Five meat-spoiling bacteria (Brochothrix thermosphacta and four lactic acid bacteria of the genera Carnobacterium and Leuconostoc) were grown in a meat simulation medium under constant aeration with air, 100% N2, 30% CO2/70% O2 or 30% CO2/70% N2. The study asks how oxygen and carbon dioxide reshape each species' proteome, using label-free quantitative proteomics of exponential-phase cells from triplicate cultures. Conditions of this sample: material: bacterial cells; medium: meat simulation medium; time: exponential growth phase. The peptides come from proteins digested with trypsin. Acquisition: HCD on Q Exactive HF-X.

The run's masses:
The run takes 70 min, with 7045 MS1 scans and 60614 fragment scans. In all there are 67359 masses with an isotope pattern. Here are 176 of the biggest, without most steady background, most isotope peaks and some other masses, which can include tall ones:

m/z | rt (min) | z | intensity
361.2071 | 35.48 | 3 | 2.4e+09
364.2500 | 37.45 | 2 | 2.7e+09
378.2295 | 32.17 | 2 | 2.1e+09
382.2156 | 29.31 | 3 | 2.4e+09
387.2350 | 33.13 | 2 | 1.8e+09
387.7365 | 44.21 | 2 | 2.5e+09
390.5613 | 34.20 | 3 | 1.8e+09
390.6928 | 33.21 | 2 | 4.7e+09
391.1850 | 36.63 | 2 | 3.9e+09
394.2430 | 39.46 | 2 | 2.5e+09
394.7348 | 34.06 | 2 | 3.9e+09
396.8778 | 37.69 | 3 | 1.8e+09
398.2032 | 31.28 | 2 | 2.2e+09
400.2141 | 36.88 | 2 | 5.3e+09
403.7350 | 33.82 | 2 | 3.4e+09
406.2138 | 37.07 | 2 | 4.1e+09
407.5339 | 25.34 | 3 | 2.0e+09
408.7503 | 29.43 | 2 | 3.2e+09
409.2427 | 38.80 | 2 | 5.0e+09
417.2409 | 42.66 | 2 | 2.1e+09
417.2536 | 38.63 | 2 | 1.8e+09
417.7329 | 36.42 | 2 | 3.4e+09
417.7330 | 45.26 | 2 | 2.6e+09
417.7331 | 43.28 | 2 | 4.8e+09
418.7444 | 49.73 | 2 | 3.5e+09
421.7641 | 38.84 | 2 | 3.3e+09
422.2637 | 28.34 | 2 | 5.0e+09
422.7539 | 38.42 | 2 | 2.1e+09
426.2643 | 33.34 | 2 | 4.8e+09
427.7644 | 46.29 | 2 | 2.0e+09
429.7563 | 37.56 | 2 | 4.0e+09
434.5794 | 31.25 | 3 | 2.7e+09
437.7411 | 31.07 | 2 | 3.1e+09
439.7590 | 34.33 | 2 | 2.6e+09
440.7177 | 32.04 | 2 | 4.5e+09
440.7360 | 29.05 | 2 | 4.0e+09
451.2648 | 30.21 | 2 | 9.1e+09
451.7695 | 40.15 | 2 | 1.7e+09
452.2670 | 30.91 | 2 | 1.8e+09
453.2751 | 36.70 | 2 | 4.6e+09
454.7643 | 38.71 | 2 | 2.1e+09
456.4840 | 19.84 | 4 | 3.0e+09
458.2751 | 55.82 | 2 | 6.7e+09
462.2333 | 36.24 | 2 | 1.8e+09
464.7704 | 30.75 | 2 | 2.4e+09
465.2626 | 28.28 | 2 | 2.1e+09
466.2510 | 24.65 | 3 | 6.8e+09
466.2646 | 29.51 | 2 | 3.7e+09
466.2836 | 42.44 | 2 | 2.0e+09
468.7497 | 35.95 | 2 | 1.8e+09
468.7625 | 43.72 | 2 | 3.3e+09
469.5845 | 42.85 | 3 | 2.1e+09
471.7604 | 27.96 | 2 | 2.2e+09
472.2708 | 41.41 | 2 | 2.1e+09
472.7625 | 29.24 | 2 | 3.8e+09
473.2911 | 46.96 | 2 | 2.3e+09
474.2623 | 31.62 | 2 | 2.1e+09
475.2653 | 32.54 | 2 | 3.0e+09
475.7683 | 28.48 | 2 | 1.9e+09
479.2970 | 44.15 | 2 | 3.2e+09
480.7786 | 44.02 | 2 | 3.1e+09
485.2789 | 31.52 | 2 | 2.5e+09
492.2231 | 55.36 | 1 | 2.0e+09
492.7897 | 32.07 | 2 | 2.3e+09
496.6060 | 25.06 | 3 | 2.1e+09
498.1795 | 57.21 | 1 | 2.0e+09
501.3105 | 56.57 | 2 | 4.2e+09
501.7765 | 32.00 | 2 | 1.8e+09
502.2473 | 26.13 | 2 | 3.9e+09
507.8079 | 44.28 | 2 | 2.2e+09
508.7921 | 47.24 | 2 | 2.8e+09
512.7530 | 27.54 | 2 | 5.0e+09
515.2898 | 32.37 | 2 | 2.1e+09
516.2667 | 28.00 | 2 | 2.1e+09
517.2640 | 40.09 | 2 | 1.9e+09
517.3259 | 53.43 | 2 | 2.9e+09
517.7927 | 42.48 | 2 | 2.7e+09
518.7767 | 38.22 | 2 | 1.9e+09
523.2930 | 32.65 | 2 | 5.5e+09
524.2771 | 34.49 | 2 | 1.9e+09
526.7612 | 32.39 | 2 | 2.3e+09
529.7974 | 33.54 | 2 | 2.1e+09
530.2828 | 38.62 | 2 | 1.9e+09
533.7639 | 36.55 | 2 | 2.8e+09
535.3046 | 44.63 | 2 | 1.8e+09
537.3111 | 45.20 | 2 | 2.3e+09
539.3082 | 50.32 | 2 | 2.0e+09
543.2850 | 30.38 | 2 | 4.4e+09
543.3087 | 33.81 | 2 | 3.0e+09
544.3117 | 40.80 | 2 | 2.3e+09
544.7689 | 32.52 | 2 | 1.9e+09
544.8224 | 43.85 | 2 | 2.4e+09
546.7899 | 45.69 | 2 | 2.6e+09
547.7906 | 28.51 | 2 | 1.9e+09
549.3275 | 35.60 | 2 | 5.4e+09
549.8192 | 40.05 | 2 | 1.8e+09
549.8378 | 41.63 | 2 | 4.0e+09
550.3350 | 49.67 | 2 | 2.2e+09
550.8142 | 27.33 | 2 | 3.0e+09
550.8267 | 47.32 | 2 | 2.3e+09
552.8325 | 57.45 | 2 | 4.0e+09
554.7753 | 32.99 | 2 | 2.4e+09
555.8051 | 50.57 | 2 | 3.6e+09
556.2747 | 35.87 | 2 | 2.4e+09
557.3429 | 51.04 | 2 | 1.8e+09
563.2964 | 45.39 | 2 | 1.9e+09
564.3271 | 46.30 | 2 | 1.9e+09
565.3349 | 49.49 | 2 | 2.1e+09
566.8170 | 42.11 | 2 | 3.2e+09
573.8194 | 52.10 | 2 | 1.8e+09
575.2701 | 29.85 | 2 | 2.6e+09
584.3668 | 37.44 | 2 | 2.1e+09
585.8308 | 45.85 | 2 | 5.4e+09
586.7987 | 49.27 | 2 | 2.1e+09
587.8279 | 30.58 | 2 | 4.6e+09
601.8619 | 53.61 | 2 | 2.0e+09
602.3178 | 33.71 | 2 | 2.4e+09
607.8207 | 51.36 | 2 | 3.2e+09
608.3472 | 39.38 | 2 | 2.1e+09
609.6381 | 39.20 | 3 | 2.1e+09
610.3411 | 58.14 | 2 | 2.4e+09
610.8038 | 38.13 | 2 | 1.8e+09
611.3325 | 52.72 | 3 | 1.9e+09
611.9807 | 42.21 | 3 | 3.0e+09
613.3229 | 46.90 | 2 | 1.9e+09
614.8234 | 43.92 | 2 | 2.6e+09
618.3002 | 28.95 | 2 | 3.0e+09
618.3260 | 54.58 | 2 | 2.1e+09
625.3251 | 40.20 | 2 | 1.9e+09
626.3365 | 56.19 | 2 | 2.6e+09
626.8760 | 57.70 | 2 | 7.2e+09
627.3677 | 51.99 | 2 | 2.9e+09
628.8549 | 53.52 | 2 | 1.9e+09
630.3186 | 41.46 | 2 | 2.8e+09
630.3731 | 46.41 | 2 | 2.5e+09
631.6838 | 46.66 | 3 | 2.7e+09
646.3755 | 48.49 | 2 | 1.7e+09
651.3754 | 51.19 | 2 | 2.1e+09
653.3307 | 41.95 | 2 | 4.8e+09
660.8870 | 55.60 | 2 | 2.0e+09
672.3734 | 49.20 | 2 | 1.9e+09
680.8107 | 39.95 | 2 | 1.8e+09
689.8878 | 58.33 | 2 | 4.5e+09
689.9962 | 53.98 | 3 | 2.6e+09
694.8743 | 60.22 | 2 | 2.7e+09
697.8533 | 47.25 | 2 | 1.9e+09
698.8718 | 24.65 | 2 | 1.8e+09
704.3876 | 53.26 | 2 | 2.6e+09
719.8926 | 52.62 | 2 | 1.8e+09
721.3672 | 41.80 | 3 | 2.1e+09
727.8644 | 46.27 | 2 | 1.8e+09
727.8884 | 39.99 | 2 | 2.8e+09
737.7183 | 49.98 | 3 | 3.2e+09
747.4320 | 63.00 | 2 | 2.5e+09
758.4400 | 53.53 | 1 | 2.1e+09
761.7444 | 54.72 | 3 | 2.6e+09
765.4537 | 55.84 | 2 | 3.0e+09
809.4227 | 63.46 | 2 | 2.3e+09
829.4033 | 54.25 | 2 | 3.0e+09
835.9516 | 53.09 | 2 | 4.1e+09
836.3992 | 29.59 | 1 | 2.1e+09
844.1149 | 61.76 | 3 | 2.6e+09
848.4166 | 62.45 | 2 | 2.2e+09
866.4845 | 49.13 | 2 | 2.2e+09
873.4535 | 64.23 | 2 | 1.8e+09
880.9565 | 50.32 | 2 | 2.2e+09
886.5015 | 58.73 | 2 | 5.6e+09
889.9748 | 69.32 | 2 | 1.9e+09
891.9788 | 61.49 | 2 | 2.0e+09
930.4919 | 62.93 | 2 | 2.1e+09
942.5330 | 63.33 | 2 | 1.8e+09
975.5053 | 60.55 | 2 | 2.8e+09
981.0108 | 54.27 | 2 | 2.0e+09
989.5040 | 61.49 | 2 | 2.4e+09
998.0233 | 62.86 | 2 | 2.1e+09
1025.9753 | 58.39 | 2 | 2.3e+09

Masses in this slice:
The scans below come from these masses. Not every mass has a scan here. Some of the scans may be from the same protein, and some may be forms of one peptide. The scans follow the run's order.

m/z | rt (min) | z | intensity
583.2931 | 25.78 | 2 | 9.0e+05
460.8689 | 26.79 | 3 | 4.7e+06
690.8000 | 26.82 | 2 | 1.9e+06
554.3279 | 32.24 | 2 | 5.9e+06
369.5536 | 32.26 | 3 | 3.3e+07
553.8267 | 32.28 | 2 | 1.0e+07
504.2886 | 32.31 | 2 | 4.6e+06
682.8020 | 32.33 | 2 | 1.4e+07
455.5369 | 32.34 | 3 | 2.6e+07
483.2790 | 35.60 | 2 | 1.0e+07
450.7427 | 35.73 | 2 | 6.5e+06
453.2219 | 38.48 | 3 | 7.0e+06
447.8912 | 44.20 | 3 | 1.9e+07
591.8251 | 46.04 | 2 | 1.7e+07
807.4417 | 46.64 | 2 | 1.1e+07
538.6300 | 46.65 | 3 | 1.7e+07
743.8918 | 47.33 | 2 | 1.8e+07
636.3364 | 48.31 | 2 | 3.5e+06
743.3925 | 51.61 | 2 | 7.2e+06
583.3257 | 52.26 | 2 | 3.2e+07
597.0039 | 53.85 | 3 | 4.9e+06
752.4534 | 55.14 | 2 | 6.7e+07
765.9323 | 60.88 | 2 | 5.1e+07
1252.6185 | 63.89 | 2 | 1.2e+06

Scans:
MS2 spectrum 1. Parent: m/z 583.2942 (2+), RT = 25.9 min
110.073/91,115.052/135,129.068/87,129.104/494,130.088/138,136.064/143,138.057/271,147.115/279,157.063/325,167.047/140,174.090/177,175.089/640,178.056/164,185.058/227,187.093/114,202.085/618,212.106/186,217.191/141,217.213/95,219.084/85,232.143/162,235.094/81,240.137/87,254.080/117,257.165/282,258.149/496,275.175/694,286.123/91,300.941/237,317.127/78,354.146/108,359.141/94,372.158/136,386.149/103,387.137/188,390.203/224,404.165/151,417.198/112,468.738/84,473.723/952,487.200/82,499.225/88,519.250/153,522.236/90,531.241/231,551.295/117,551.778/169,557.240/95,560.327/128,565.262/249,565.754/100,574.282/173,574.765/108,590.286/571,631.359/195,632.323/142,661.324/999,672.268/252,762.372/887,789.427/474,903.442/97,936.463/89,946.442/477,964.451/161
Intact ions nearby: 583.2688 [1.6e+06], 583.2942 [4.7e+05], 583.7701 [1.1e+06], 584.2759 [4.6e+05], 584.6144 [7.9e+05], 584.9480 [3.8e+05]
Peaks accounted for: 232.14 is y2 +GR, 560.33 is y5 +QSI, 631.36 is y6 +A, 789.43 is y8 +GT, 936.46 is y9 +M(+15.99), 468.74 is y9(2+), 212.11 is b3-18, 359.14 is b4-18, 551.30 is p-64(2+), 574.28 is p-18(2+), 574.77 is p-17(2+)
Putative peptide: GTAM(+15.99)GTAQSIGR
Posterior probability: 80%
Competing matches: anything else [20%]
Protein: Niacin transporter NiaP (C122C_1684, A0ABM9V8K2), if the peptide is right

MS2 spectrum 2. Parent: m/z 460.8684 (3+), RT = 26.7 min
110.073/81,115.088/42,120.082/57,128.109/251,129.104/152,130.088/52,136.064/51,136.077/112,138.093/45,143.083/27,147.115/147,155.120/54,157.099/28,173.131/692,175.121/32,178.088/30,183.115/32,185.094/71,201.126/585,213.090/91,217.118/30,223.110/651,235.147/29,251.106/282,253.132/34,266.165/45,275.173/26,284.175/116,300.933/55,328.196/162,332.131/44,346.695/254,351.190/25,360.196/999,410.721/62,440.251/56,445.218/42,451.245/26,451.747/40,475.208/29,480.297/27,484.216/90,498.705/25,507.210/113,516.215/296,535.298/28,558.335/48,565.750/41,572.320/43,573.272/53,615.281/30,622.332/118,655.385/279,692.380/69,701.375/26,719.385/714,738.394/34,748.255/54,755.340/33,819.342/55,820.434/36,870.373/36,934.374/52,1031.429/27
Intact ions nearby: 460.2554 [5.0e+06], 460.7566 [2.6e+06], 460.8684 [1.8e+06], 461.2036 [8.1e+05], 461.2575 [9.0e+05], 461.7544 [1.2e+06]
Peaks accounted for: 147.12 is y1 +K, 284.18 is y2 +H, 615.28 is y5 +SED, 819.34 is y7 +GM(+15.99), 934.37 is y8 +D, 1031.43 is y9 +P, 516.22 is y9(2+), 565.75 is y10(2+) +V, 251.11 is b2 +SY, 129.10 is y1-18, 130.09 is y1-17, 266.17 is y2-18, 755.34 is y7-64, 870.37 is y8-64, 484.22 is y9-64(2+), 507.21 is y9-18(2+), 223.11 is a2, 360.20 is internal YVP, 110.07 is Imm-H, 136.08 is Imm-Y
Putative peptide: SYVPDGM(+15.99)SEDHK
Posterior probability: 99%
Competing matches: none in contention
Protein: Glucosamine-6-phosphate deaminase (nagB, A0A9Q3SZ62)
Probably co-isolated: VTPSM(+15.99)LQK (2+, m/z 460.25): 201.13 is b2, 275.17 is y2, 535.30 is y4, 622.33 is y5, 719.39 is y6, 820.43 is y7

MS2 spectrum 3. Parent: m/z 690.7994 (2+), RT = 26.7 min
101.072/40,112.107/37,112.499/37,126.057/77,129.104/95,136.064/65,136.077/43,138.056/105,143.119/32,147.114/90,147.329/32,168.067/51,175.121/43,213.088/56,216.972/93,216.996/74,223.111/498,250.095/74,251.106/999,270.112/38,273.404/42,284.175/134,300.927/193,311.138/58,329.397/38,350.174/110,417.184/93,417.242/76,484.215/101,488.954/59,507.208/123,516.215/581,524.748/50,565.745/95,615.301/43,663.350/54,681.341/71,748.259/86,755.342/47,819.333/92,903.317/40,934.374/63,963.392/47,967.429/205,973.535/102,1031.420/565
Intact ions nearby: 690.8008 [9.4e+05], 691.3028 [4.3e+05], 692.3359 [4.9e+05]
The same neutral mass as scan 2, in a different charge state and at about the same time. The peaks in common include scan 2's b2, y1, y2, y7, y8, y9, y9(2+) and y10(2+).
Peaks accounted for: 147.11 is y1 +K, 284.18 is y2 +H, 819.33 is y7, 934.37 is y8 +D, 1031.42 is y9 +P, 516.22 is y9(2+), 565.75 is y10(2+) +V, 251.11 is b2 +SY, 350.17 is b3 +V, 129.10 is y1-18, 755.34 is y7-64, 484.22 is y9-64(2+), 507.21 is y9-18(2+), 223.11 is a2, 213.09 is internal PD, 270.11 is internal PDG, 136.08 is Imm-Y
Putative peptide: SYVPDGM(+15.99)SEDHK
Posterior probability: 99%
Competing matches: none in contention
Protein: Glucosamine-6-phosphate deaminase (nagB, A0A9Q3SZ62)

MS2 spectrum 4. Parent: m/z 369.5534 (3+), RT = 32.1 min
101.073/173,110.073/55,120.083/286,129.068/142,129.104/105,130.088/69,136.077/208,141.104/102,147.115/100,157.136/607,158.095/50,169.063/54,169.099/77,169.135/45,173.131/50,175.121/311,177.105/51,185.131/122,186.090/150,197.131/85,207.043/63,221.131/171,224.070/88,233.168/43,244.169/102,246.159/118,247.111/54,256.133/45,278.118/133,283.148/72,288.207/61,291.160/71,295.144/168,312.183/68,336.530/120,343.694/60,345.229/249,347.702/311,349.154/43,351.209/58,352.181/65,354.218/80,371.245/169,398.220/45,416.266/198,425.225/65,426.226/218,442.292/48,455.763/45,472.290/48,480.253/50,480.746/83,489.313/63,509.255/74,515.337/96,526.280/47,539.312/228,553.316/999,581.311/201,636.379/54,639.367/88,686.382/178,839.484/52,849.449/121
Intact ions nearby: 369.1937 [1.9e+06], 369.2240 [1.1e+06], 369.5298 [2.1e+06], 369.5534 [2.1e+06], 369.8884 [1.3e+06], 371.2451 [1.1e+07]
Peaks accounted for: 147.12 is y1 +K, 398.22 is y3 +NH, 526.28 is y4 +Q, 639.37 is y5 +L, 839.48 is y7 +SI, 455.76 is y8(2+) +A, 336.53 is y9(3+) +P, 197.13 is b2 +VP, 129.10 is y1-18, 130.09 is y1-17, 509.26 is y4-17, 169.14 is a2, 101.07 is Imm-Q, 110.07 is Imm-H
Putative peptide: VPASILQNHK
Posterior probability: 90%
Competing matches: none in contention
Protein: Glucosamine-6-phosphate deaminase (nagB, A0A9Q3SZ62)
Probably co-isolated: AGQYFINHR (3+, m/z 369.19): 129.07 is b2, 175.12 is y1, 312.18 is y2, 426.23 is y3, 539.31 is y4, 686.38 is y5, 849.45 is y6

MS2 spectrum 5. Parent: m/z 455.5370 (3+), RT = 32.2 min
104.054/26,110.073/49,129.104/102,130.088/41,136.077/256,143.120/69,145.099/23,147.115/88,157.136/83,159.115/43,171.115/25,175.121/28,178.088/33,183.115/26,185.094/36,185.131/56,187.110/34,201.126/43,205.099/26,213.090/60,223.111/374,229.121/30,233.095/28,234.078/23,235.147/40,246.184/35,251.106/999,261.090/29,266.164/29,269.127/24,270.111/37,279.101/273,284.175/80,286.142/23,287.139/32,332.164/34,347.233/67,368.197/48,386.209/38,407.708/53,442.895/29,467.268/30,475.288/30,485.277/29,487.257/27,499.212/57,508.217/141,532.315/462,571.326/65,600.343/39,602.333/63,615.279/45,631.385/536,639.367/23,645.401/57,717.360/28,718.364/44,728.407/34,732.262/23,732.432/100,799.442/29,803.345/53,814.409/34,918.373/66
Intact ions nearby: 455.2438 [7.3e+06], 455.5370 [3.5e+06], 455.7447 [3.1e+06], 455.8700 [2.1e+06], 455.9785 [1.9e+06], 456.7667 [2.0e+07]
Compared with scan 2, this peptide measures about 15.99 Da lighter. Recurring here: that scan's b2, y1, y2 and y5. Shifted by that mass, divided by the ion's charge: scan 2's y7 to 803.35, y8 to 918.37, y9(2+) to 508.22.
Peaks accounted for: 147.12 is y1 +K, 284.18 is y2 +H, 615.28 is y5 +SED, 803.35 is y7 +GM, 918.37 is y8 +D, 508.22 is y9(2+) +P, 251.11 is b2 +SY, 129.10 is y1-18, 130.09 is y1-17, 266.16 is y2-18, 499.21 is y9-18(2+), 233.10 is b2-18, 332.16 is b3-18, 223.11 is a2, 185.09 is internal PD-28, 213.09 is internal PD, 270.11 is internal PDG, 104.05 is Imm-M, 110.07 is Imm-H, 136.08 is Imm-Y
Putative peptide: SYVPDGMSEDHK
Posterior probability: 99%
Competing matches: none in contention
Protein: Glucosamine-6-phosphate deaminase (nagB, A0A9Q3SZ62)

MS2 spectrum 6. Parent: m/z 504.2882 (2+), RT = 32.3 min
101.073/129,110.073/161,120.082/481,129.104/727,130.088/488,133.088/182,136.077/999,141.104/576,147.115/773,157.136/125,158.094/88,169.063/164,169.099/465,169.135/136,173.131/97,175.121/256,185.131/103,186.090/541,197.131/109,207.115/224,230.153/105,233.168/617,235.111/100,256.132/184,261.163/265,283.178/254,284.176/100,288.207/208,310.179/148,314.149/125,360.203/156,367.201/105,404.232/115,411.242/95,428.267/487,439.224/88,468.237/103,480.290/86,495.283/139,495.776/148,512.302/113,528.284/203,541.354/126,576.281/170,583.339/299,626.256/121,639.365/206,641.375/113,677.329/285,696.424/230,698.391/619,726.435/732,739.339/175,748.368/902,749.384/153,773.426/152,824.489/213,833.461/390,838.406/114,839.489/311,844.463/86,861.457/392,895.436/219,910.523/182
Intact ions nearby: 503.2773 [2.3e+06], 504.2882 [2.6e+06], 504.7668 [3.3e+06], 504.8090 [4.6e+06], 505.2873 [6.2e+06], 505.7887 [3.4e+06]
Compared with scan 4, this peptide measures about 99.08 Da lighter. Shared peaks include that scan's y1, y5 and y7.
Peaks accounted for: 147.12 is y1 +K, 284.18 is y2 +H, 639.37 is y5 +LQN, 839.49 is y7 +SI, 910.52 is y8 +A, 169.10 is b2 +PA, 256.13 is b3 +S, 129.10 is y1-18, 130.09 is y1-17, 411.24 is y7-18(2+), 141.10 is a2, 495.28 is p-18(2+), 495.78 is p-17(2+), 101.07 is Imm-Q, 110.07 is Imm-H
Putative peptide: PASILQNHK
Posterior probability: 90%
Competing matches: none in contention
Protein: Glucosamine-6-phosphate deaminase (nagB, A0A9Q3SZ62)

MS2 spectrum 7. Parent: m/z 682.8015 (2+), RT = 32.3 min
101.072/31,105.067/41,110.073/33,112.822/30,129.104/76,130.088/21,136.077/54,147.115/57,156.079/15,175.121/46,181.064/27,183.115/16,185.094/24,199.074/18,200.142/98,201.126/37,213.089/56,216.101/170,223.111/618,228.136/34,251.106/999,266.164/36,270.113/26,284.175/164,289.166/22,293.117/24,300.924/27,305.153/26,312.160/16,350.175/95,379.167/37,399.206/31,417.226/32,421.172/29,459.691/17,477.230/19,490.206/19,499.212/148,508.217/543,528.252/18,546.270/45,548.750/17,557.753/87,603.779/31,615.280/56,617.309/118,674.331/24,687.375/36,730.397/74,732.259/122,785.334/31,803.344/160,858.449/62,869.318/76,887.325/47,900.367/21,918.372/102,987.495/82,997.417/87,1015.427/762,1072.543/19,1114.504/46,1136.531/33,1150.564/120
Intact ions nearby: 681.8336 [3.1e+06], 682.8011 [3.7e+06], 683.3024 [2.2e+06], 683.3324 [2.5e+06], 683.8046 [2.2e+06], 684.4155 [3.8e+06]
Same neutral mass as scan 5, at another charge and at about the same time. Recurring here: scan 5's b2, y1, y2, y5, y7, y8 and y9(2+).
Peaks accounted for: 147.12 is y1 +K, 284.18 is y2 +H, 399.21 is y3 +D, 528.25 is y4 +E, 615.28 is y5 +S, 803.34 is y7 +GM, 918.37 is y8 +D, 459.69 is y8(2+), 1015.43 is y9 +P, 508.22 is y9(2+), 1114.50 is y10 +V, 557.75 is y10(2+), 251.11 is b2 +SY, 350.18 is b3 +V, 129.10 is y1-18, 130.09 is y1-17, 266.16 is y2-18, 785.33 is y7-18, 900.37 is y8-18, 997.42 is y9-18, 499.21 is y9-18(2+), 548.75 is y10-18(2+), 223.11 is a2, 185.09 is internal PD-28, 213.09 is internal PD, 270.11 is internal PDG, 312.16 is internal VPD, 110.07 is Imm-H, 136.08 is Imm-Y
Putative peptide: SYVPDGMSEDHK
Posterior probability: 99%
Competing matches: none in contention
Protein: Glucosamine-6-phosphate deaminase (nagB, A0A9Q3SZ62)

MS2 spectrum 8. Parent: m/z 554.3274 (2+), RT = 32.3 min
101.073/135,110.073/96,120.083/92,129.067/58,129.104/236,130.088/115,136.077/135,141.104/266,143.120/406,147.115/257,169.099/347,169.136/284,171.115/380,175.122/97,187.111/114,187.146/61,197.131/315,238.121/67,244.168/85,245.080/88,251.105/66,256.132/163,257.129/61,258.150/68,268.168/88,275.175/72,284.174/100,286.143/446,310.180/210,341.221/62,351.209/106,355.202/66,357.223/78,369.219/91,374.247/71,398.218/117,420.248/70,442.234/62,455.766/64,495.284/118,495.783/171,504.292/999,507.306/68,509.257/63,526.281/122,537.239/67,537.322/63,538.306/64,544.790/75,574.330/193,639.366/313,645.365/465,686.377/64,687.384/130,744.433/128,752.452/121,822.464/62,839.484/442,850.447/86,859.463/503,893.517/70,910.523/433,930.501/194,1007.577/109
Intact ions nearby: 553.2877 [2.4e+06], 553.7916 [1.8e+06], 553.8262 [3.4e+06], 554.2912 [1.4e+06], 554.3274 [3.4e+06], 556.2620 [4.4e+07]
Peaks accounted for: 147.12 is y1 +K, 284.17 is y2 +H, 398.22 is y3 +N, 526.28 is y4 +Q, 639.37 is y5 +L, 752.45 is y6 +I, 839.48 is y7 +S, 420.25 is y7(2+), 910.52 is y8 +A, 455.77 is y8(2+), 1007.58 is y9 +P, 504.29 is y9(2+), 197.13 is b2 +VP, 268.17 is b3 +A, 355.20 is b4 +S, 129.10 is y1-18, 130.09 is y1-17, 509.26 is y4-17, 822.46 is y7-17, 495.28 is y9-18(2+), 495.78 is y9-17(2+), 169.14 is a2, 238.12 is internal PAS-18, 256.13 is internal PAS, 369.22 is internal PASI, 101.07 is Imm-Q, 110.07 is Imm-H
Putative peptide: VPASILQNHK isolated at M+1
Posterior probability: 99%
Competing matches: none in contention
Protein: Glucosamine-6-phosphate deaminase (nagB, A0A9Q3SZ62)

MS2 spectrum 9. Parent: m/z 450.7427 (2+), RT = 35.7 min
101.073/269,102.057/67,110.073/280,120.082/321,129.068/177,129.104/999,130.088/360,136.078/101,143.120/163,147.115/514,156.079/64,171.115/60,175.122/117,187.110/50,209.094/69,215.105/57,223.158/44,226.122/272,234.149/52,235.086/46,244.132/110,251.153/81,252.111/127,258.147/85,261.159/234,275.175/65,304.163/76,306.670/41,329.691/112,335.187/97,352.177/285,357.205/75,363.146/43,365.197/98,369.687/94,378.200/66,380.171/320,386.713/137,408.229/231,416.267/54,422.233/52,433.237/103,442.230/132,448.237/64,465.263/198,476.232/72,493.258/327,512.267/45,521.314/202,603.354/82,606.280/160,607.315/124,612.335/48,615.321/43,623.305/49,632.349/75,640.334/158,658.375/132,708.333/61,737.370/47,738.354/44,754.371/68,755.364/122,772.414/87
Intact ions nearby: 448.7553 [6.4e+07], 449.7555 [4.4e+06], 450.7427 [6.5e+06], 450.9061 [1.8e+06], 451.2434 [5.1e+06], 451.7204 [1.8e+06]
Peaks accounted for: 147.12 is y1 +K, 261.16 is y2 +N, 408.23 is y3 +F, 521.31 is y4 +L, 658.38 is y5 +H, 329.69 is y5(2+), 380.17 is b3 +NQH, 493.26 is b4 +L, 640.33 is b5 +F, 754.37 is b6 +N, 129.10 is y1-18, 130.09 is y1-17, 244.13 is y2-17, 363.15 is b3-17, 476.23 is b4-17, 623.31 is b5-17, 352.18 is a3, 465.26 is a4, 612.34 is a5, 442.23 is p-17(2+), 223.16 is internal HL-28, 251.15 is internal HL, 512.27 is internal HLFN, 101.07 is Imm-Q, 110.07 is Imm-H, 120.08 is Imm-F
Putative peptide: NQHLFNK
Posterior probability: 98%
Competing matches: none in contention
Protein: Glucosamine-6-phosphate deaminase (nagB, A0A9Q3SZ62)

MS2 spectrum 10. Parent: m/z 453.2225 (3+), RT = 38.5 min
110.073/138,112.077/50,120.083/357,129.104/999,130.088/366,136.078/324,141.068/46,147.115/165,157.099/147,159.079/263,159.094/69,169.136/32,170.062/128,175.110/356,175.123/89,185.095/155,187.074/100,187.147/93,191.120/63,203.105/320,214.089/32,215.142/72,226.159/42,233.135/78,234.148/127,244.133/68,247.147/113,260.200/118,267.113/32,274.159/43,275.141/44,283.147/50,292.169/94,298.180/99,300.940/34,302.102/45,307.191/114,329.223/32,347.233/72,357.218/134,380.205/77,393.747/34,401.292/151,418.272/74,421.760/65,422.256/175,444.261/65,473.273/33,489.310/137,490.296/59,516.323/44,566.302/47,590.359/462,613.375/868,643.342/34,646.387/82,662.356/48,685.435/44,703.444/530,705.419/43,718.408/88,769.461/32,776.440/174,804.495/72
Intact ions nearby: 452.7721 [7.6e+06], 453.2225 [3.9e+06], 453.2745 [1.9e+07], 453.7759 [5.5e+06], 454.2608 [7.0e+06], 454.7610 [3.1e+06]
Peaks accounted for: 147.12 is y1 +K, 130.09 is y1-17, 244.13 is y2-17, 283.15 is a2, 110.07 is Imm-H, 120.08 is Imm-F, 136.08 is Imm-Y
Putative peptide: YFM(+15.99)NQHLFNK
Posterior probability: 60%
Competing matches: anything else [40%]
Protein: Glucosamine-6-phosphate deaminase (nagB, A0A9Q3SZ62), if the peptide is right

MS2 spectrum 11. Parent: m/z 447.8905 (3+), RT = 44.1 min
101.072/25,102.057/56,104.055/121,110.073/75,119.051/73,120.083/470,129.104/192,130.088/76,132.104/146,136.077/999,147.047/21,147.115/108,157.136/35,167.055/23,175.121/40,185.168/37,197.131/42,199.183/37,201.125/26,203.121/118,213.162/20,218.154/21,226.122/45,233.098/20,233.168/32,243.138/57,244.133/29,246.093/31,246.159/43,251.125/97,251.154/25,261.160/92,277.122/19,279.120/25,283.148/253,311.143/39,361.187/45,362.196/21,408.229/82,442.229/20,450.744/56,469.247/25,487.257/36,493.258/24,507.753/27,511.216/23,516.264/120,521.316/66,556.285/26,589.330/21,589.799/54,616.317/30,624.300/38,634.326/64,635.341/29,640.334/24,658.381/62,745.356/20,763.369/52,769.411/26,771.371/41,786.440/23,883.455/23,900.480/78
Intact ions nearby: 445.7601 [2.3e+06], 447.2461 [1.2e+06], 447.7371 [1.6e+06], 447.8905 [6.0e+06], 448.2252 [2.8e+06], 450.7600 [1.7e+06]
Relative to scan 9, the neutral mass is about 441.18 Da heavier. Shared peaks include scan 9's y1, y2, y3, y4 and y5.
Peaks accounted for: 147.12 is y1 +K, 261.16 is y2 +N, 408.23 is y3 +F, 521.32 is y4 +L, 658.38 is y5 +H, 786.44 is y6 +Q, 900.48 is y7 +N, 450.74 is y7(2+), 516.26 is y8(2+) +M, 589.80 is y9(2+) +F, 311.14 is b2 +YF, 129.10 is y1-18, 130.09 is y1-17, 244.13 is y2-17, 769.41 is y6-17, 883.46 is y7-17, 442.23 is y7-17(2+), 507.75 is y8-17(2+), 283.15 is a2, 246.09 is internal MN, 251.13 is internal FM-28, 251.15 is internal HL, 279.12 is internal FM, 493.26 is internal NQHL, 511.22 is internal MNQH, 101.07 is Imm-Q, 104.06 is Imm-M, 110.07 is Imm-H, 120.08 is Imm-F, 136.08 is Imm-Y
Putative peptide: YFMNQHLFNK
Posterior probability: 99%
Competing matches: none in contention
Protein: Glucosamine-6-phosphate deaminase (nagB, A0A9Q3SZ62)

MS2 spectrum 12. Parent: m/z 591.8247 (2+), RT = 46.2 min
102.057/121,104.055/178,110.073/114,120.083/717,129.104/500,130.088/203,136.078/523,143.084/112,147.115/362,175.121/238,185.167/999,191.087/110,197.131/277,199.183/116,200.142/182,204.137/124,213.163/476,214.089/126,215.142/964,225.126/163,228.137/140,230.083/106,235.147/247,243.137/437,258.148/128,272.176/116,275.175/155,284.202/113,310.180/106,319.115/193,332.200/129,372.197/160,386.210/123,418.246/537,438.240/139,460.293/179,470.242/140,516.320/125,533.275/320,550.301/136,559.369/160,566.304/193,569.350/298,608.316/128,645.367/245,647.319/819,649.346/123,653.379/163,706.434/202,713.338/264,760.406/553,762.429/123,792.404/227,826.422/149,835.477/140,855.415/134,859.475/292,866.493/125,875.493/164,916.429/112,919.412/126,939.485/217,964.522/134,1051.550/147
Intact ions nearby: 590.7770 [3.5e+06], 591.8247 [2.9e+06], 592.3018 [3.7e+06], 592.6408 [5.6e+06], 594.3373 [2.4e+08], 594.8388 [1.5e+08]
Peaks accounted for: 147.12 is y1 +K, 204.14 is y2 +G, 275.18 is y3 +A, 332.20 is y4 +G, 566.30 is y6 +AY, 713.34 is y7 +M(+15.99), 826.42 is y8 +L, 243.14 is b2 +EI, 129.10 is y1-18, 130.09 is y1-17, 258.15 is y3-17, 762.43 is y8-64, 225.13 is b2-18, 102.06 is a1, 215.14 is a2, 104.06 is Imm-M, 136.08 is Imm-Y
Putative peptide: EILLM(+15.99)AYGAGK isolated at M+1
Posterior probability: 99%
Competing matches: none in contention
Protein: Glucosamine-6-phosphate deaminase (nagB, A0A9Q3SZ62)

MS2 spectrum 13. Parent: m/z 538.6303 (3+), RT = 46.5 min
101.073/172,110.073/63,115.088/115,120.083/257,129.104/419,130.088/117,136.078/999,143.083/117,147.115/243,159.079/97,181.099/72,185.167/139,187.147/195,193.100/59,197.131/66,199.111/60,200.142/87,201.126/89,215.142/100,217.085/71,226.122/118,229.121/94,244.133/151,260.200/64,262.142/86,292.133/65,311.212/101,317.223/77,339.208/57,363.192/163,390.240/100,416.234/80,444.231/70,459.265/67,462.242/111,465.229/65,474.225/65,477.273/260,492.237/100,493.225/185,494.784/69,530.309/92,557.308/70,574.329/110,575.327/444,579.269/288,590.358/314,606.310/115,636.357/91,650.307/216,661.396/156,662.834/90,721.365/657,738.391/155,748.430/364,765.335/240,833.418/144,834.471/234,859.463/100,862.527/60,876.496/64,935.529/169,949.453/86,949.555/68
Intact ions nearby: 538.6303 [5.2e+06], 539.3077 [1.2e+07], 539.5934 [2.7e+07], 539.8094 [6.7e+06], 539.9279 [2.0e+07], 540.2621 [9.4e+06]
Peaks accounted for: 147.12 is y1 +K, 390.24 is y4 +SGV, 477.27 is y5 +S, 590.36 is y6 +L, 661.40 is y7 +A, 748.43 is y8 +S, 876.50 is y9 +Q, 200.14 is b2 +KA, 462.24 is b4 +FD, 575.33 is b5 +I, 738.39 is b6 +Y, 129.10 is y1-18, 130.09 is y1-17, 459.27 is y5-18, 859.46 is y9-17, 444.23 is b4-18, 721.37 is b6-17, 159.08 is internal SA, 201.13 is internal LS, 229.12 is internal DI, 292.13 is internal YQ, 101.07 is Imm-Q, 120.08 is Imm-F, 136.08 is Imm-Y
Putative peptide: KAFDIYQSALSSGVK
Posterior probability: 99%
Competing matches: none in contention
Protein: Glucosamine-6-phosphate deaminase (nagB, A0A9Q3SZ62)
Probably co-isolated: AATLFQEGLK (2+, m/z 539.31): 143.08 is b2, 244.13 is b3, 260.20 is y2, 317.22 is y3, 574.33 is y5, 935.53 is y8

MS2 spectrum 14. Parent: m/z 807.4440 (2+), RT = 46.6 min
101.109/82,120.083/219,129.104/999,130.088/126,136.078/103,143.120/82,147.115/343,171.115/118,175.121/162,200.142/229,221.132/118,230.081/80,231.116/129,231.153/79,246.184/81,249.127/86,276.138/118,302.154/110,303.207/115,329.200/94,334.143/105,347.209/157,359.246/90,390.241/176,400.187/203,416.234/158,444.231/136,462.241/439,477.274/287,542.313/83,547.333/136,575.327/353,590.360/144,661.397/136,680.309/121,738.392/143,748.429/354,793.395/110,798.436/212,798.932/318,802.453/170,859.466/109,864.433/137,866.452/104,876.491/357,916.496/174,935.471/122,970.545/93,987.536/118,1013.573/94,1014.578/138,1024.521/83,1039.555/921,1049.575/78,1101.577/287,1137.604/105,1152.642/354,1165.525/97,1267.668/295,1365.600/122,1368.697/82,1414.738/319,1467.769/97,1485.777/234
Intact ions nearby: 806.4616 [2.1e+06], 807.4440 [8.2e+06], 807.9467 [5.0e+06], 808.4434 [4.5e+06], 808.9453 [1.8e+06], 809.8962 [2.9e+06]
The same neutral mass as scan 13, at another charge and at about the same time. The peaks in common include scan 13's b6, y1, y4, y5, y6, y7, y8 and y9.
Peaks accounted for: 147.12 is y1 +K, 246.18 is y2 +V, 303.21 is y3 +G, 390.24 is y4 +S, 477.27 is y5 +S, 590.36 is y6 +L, 661.40 is y7 +A, 748.43 is y8 +S, 876.49 is y9 +Q, 1039.56 is y10 +Y, 1152.64 is y11 +I, 1267.67 is y12 +D, 1414.74 is y13 +F, 1485.78 is y14 +A, 200.14 is b2 +KA, 347.21 is b3 +F, 462.24 is b4 +D, 575.33 is b5 +I, 738.39 is b6 +Y, 866.45 is b7 +Q, 1024.52 is b9 +SA, 1137.60 is b10 +L, 1368.70 is b13 +SSG, 1467.77 is b14 +V, 129.10 is y1-18, 130.09 is y1-17, 859.47 is y9-17, 329.20 is b3-18, 444.23 is b4-18, 935.47 is b8-18, 101.11 is a1, 547.33 is a5, 798.44 is p-18(2+), 798.93 is p-17(2+), 334.14 is internal AFD, 120.08 is Imm-F, 136.08 is Imm-Y
Putative peptide: KAFDIYQSALSSGVK
Posterior probability: 99%
Competing matches: none in contention
Protein: Glucosamine-6-phosphate deaminase (nagB, A0A9Q3SZ62)

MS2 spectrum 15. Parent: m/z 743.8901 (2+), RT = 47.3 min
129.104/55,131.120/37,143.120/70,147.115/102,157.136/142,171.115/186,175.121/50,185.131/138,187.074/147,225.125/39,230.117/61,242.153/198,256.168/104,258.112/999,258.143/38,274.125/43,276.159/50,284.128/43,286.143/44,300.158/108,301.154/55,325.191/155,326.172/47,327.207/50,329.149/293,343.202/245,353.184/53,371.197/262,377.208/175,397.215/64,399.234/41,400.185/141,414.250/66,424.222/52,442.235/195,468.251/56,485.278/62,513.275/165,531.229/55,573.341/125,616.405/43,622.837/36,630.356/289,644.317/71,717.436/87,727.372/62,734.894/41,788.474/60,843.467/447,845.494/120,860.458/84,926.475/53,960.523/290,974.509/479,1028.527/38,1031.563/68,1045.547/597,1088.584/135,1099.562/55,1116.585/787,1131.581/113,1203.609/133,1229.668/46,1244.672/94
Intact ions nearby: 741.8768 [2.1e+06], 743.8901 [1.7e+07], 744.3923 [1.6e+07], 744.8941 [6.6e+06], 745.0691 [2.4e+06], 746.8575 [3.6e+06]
Peaks accounted for: 147.12 is y1 +K, 276.16 is y2 +E, 377.21 is y3 +T, 630.36 is y6 +GPV, 843.47 is y8 +VN, 974.51 is y9 +M, 1045.55 is y10 +A, 1116.59 is y11 +A, 1229.67 is y12 +I, 187.07 is b2 +AD, 258.11 is b3 +A, 371.20 is b4 +I, 442.24 is b5 +A, 513.28 is b6 +A, 644.32 is b7 +M, 129.10 is y1-18, 727.37 is y7-17, 1028.53 is y10-17, 1099.56 is y11-17, 353.18 is b4-18, 424.22 is b5-18, 230.12 is a3, 343.20 is a4, 485.28 is a6, 157.14 is internal AI-28, 185.13 is internal AI, 256.17 is internal AIA, 274.13 is internal AAM, 300.16 is internal DAI, 327.21 is internal AIAA
Putative peptide: ADAIAAMVNGPVTEK
Posterior probability: 99%
Competing matches: none in contention
Protein: Glucosamine-6-phosphate deaminase (nagB, A0A9Q3SZ62)

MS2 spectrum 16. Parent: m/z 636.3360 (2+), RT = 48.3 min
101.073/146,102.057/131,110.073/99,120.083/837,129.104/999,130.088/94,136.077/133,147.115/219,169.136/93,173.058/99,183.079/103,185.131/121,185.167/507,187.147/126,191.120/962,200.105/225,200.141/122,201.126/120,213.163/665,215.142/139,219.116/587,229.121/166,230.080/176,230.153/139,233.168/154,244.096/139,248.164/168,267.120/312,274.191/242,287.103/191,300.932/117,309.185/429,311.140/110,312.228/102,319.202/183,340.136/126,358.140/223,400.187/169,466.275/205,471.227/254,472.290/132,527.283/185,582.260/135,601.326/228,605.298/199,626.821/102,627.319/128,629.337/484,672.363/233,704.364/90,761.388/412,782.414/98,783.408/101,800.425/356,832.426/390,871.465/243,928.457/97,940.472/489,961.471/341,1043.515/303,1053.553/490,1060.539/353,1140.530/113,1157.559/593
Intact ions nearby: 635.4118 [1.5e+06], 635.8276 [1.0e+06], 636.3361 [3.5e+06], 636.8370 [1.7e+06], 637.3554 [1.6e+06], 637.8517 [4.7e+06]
Peaks accounted for: 147.12 is y1 +K, 466.28 is y3 +RY, 200.11 is b2 +QA, 601.33 is b6, 961.47 is b9 +M(+15.99)GR, 130.09 is y1-17, 1053.55 is y9-18, 527.28 is y9-18(2+), 183.08 is b2-17, 101.07 is a1, 626.82 is p-18(2+), 627.32 is p-17(2+), 136.08 is Imm-Y
Putative peptide: QATKTAM(+15.99)GRYK isolated at M+1
Posterior probability: 80%
Competing matches: Q(+0.98)ATKTAM(+15.99)GRYK [5%]
A deamidated peptide is hard to tell from a heavier isotope of the unmodified one.
Protein: DUF948 domain-containing protein (C122C_1005, A0A9Q3XUH2)

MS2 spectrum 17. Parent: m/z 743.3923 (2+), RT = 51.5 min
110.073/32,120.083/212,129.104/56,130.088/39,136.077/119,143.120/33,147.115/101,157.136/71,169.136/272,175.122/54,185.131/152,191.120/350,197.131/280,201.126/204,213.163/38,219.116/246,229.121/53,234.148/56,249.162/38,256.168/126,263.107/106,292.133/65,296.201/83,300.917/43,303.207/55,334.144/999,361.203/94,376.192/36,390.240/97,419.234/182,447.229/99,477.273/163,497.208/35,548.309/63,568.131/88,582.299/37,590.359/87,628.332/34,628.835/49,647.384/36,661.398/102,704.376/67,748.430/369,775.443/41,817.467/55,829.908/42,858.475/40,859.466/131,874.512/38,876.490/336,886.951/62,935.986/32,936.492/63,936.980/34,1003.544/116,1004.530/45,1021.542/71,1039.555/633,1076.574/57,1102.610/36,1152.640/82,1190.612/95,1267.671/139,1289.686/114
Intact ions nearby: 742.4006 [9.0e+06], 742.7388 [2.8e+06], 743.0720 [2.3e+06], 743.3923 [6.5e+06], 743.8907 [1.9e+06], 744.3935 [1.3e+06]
Compared with scan 13, the neutral mass is about 128.10 Da lighter. Shared peaks include that scan's y1, y4, y5, y6, y7, y8 and y9. Moved by the same mass: scan 13's b4 to 334.14 (b3 here), b5 to 447.23 (b4 here).
Peaks accounted for: 147.12 is y1 +K, 303.21 is y3 +GV, 390.24 is y4 +S, 477.27 is y5 +S, 590.36 is y6 +L, 661.40 is y7 +A, 748.43 is y8 +S, 876.49 is y9 +Q, 1039.56 is y10 +Y, 1152.64 is y11 +I, 1267.67 is y12 +D, 219.12 is b2 +AF, 334.14 is b3 +D, 447.23 is b4 +I, 129.10 is y1-18, 130.09 is y1-17, 858.48 is y9-18, 859.47 is y9-17, 1021.54 is y10-18, 191.12 is a2, 419.23 is a4, 201.13 is internal LS, 229.12 is internal DI, 263.11 is internal FD, 292.13 is internal YQ, 376.19 is internal FDI, 120.08 is Imm-F, 136.08 is Imm-Y
Putative peptide: AFDIYQSALSSGVK
Posterior probability: 99%
Competing matches: none in contention
Protein: Glucosamine-6-phosphate deaminase (nagB, A0A9Q3SZ62)
Probably co-isolated: IAAEVWLTTGAQAR (2+, m/z 743.91): 175.12 is y1, 185.13 is b2, 256.17 is b3, 704.38 is y7, 817.47 is y8, 1003.54 is y9, 1102.61 is y10

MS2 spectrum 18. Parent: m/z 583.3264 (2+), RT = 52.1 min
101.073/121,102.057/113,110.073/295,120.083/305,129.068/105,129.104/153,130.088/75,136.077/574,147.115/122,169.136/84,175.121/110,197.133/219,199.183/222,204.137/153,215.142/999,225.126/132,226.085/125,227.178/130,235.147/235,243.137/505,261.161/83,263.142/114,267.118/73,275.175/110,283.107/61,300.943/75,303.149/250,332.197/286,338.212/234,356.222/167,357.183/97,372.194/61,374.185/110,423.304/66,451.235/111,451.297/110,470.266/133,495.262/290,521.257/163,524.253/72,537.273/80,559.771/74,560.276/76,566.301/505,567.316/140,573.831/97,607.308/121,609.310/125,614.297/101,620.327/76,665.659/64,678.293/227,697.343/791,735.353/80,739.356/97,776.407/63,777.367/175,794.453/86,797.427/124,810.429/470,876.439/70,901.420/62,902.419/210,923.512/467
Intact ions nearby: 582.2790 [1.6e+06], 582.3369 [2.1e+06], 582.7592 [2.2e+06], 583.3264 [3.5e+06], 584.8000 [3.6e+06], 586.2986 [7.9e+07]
Peaks accounted for: 147.12 is y1 +K, 204.14 is y2 +G, 275.18 is y3 +A, 332.20 is y4 +G, 495.26 is y5 +Y, 566.30 is y6 +A, 697.34 is y7 +M, 810.43 is y8 +L, 923.51 is y9 +L, 243.14 is b2 +EI, 356.22 is b3 +L, 129.10 is y1-18, 130.09 is y1-17, 225.13 is b2-18, 338.21 is b3-18, 451.30 is b4-18, 102.06 is a1, 215.14 is a2, 101.07 is internal GA-28, 129.07 is internal GA, 199.18 is internal IL-28, 227.18 is internal IL, 136.08 is Imm-Y
Putative peptide: EILLMAYGAGK
Posterior probability: 99%
Competing matches: none in contention
Protein: Glucosamine-6-phosphate deaminase (nagB, A0A9Q3SZ62)

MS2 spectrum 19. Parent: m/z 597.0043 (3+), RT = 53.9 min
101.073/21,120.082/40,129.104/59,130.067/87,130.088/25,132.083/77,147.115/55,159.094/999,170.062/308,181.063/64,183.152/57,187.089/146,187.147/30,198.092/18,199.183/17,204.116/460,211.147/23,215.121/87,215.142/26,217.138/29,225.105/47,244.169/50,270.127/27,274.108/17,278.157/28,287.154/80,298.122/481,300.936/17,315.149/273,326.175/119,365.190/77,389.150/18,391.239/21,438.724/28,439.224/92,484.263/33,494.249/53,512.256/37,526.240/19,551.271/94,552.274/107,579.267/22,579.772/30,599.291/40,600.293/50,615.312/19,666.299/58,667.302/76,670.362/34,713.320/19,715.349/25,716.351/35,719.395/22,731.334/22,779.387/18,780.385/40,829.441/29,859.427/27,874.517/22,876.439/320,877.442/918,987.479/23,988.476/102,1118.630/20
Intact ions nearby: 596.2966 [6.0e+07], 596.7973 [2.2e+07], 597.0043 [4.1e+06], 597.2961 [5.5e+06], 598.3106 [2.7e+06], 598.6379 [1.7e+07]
Peaks accounted for: 147.12 is y1 +K, 244.17 is y2 +P, 391.24 is y3 +F, 874.52 is y7, 1118.63 is y9 +PF, 670.36 is b6, 129.10 is y1-18, 130.09 is y1-17, 101.07 is Imm-Q, 120.08 is Imm-F
Putative peptide: NKPTTQPFQELLFPK isolated at M+1
Posterior probability: 55%
Competing matches: anything else [45%]
Protein: Niacin transporter NiaP (C122C_1684, A0ABM9V8K2), if the peptide is right

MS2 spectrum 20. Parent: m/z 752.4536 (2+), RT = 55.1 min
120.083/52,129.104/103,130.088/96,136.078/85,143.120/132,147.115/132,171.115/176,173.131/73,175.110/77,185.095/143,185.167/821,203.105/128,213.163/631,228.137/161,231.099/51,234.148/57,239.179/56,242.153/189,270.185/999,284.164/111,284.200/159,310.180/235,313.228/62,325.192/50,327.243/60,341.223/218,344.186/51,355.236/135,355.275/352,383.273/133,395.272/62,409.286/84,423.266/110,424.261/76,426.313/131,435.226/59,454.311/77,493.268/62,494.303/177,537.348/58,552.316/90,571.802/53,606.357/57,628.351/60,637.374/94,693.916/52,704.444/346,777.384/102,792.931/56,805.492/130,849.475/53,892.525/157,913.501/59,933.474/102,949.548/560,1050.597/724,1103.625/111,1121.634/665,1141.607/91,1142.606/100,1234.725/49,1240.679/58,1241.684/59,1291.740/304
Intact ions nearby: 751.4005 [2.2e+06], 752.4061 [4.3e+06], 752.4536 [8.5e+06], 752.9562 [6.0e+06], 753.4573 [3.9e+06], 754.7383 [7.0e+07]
Peaks accounted for: 147.12 is y1 +K, 310.18 is y2 +Y, 423.27 is y3 +L, 494.30 is y4 +A, 704.44 is y6 +PI, 805.49 is y7 +T, 892.53 is y8 +S, 949.55 is y9 +G, 1050.60 is y10 +T, 1121.63 is y11 +A, 1234.73 is y12 +L, 1291.74 is y13 +G, 213.16 is b2 +VL, 270.19 is b3 +G, 383.27 is b4 +L, 454.31 is b5 +A, 129.10 is y1-18, 130.09 is y1-17, 1103.63 is y11-18, 552.32 is y11-18(2+), 637.37 is y13-18(2+), 693.92 is y14-18(2+), 537.35 is b6-18, 185.17 is a2, 355.28 is a4, 426.31 is a5, 143.12 is internal LG-28, 171.12 is internal LG, 242.15 is internal GLA, 284.20 is internal LGL, 355.24 is internal LGLA, 395.27 is internal PIAL, 136.08 is Imm-Y
Putative peptide: VLGLATGSTPIALYK
Posterior probability: 99%
Competing matches: none in contention
Protein: Glucosamine-6-phosphate deaminase (nagB, A0A9Q3SZ62)

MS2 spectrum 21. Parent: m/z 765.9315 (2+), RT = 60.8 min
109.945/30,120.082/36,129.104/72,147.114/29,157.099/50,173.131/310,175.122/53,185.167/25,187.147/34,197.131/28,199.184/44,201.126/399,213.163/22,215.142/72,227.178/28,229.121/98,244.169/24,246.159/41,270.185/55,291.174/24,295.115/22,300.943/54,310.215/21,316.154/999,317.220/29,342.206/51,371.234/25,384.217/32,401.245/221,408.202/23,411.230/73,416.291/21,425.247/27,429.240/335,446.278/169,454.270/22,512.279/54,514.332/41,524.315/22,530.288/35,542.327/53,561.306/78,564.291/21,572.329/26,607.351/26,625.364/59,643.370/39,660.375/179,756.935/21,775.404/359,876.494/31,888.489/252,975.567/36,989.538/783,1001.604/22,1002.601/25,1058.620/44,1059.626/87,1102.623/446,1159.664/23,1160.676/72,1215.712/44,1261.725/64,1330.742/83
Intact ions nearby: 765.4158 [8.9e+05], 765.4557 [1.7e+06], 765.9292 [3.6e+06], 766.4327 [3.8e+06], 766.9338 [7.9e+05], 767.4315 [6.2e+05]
Peaks accounted for: 175.12 is y1 +R, 246.16 is y2 +A, 446.28 is y4 +SI, 561.31 is y5 +D, 660.38 is y6 +V, 775.40 is y7 +D, 888.49 is y8 +L, 989.54 is y9 +T, 1102.62 is y10 +I, 1215.71 is y11 +I, 1330.74 is y12 +D, 201.13 is b2 +SL, 316.15 is b3 +D, 429.24 is b4 +I, 542.33 is b5 +I, 643.37 is b6 +T, 411.23 is b4-18, 524.32 is b5-18, 625.36 is b6-18, 173.13 is a2, 401.25 is a4, 514.33 is a5, 187.15 is internal IT-28, 197.13 is internal IT-18, 199.18 is internal II-28, 215.14 is internal IT, 227.18 is internal II, 229.12 is internal LD, 342.21 is internal LDI
Putative peptide: SLDIITLDVDSIAR
Posterior probability: 99%
Competing matches: none in contention
Protein: DUF948 domain-containing protein (C122C_1005, A0A9Q3XUH2)
Probably co-isolated: GVLTTGTEIEIVGLK (2+, m/z 765.45): 147.11 is y1, 157.10 is b2, 270.19 is b3, 317.22 is y3, 371.23 is b4, 416.29 is y4, 1001.60 is y9, 1058.62 is y10, 1159.66 is y11

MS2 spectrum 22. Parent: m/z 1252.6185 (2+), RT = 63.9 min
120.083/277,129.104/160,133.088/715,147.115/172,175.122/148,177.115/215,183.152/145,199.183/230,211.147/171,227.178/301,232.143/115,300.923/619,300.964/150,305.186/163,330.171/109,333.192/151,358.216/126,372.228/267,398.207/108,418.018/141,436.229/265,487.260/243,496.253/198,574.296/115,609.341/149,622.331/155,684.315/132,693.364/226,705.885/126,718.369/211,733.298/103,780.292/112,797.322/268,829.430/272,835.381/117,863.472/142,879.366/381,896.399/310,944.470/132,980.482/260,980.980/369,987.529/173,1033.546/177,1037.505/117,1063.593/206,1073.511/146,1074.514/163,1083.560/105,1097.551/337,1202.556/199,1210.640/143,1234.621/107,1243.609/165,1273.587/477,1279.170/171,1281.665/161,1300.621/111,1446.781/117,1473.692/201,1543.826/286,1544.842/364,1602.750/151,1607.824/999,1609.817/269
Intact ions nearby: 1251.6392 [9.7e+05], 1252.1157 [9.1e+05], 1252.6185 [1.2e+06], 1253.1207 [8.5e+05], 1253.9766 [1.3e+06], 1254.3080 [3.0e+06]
Peaks accounted for: 147.12 is y1 +K, 305.19 is y3 +SA, 436.23 is y4 +M, 622.33 is y6 +SV, 693.36 is y7 +A, 863.47 is y9 +GI, 1097.55 is y11 +SM(+15.99), 1210.64 is y12 +I, 1281.67 is y13 +A, 1607.82 is y16 +PTQ, 797.32 is b7, 896.40 is b8 +V, 129.10 is y1-18, 1033.55 is y11-64, 1446.78 is y15-64, 780.29 is b7-17, 879.37 is b8-17, 1243.61 is p-17(2+), 398.21 is internal PTQA, 120.08 is Imm-F
Putative peptide: FFDNSADVPTQAISM(+15.99)GIASVMSAK isolated at M+1
Posterior probability: 90%
Competing matches: none in contention
Protein: Glucosamine-6-phosphate deaminase (nagB, A0A9Q3SZ62)

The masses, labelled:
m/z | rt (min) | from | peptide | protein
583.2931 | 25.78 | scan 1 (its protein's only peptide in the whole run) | GTAM(+15.99)GTAQSIGR (uncertain) | Niacin transporter NiaP (A0ABM9V8K2), if the peptide is right (rests on one peptide)
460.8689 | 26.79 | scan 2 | SYVPDGM(+15.99)SEDHK | nagB
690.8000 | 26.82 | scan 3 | SYVPDGM(+15.99)SEDHK | nagB
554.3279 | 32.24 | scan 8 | VPASILQNHK isolated at M+1 | nagB
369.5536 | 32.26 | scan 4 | VPASILQNHK | nagB
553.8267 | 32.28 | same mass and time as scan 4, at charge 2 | VPASILQNHK | nagB
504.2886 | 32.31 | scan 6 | PASILQNHK | nagB
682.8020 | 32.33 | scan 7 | SYVPDGMSEDHK | nagB
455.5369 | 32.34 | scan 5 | SYVPDGMSEDHK | nagB
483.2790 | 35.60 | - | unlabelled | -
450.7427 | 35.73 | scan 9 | NQHLFNK | nagB
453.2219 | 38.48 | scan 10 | YFM(+15.99)NQHLFNK (uncertain) | nagB, if the peptide is right
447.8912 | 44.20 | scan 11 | YFMNQHLFNK | nagB
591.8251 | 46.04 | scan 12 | EILLM(+15.99)AYGAGK isolated at M+1 | nagB
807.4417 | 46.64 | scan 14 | KAFDIYQSALSSGVK | nagB
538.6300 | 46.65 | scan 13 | KAFDIYQSALSSGVK | nagB
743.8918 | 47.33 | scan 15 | ADAIAAMVNGPVTEK | nagB
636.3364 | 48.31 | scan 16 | QATKTAM(+15.99)GRYK isolated at M+1 (uncertain) | DUF948 domain-containing protein (A0A9Q3XUH2)
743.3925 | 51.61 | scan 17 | AFDIYQSALSSGVK | nagB
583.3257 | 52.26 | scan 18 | EILLMAYGAGK | nagB
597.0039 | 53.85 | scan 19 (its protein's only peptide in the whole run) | NKPTTQPFQELLFPK isolated at M+1 (uncertain) | Niacin transporter NiaP (A0ABM9V8K2), if the peptide is right (rests on one peptide)
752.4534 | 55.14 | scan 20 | VLGLATGSTPIALYK | nagB
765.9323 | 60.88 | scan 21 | SLDIITLDVDSIAR | DUF948 domain-containing protein (A0A9Q3XUH2)
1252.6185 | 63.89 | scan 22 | FFDNSADVPTQAISM(+15.99)GIASVMSAK isolated at M+1 | nagB

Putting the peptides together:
- Scans 2, 3, 4, 5, 6, 7, 8, 9, 11, 12, 13, 14, 15, 17, 18, 20 and 22: 11 peptides of Glucosamine-6-phosphate deaminase (nagB, A0A9Q3SZ62). These scans cover residues 15-44, 77-86, 92-103 and 160-219 of its 233 residues. Scan 10 may belong here too.
- Scans 16 and 21: 2 peptides of DUF948 domain-containing protein (C122C_1005, A0A9Q3XUH2). These scans cover residues 32-45 and 117-127 of its 136 residues.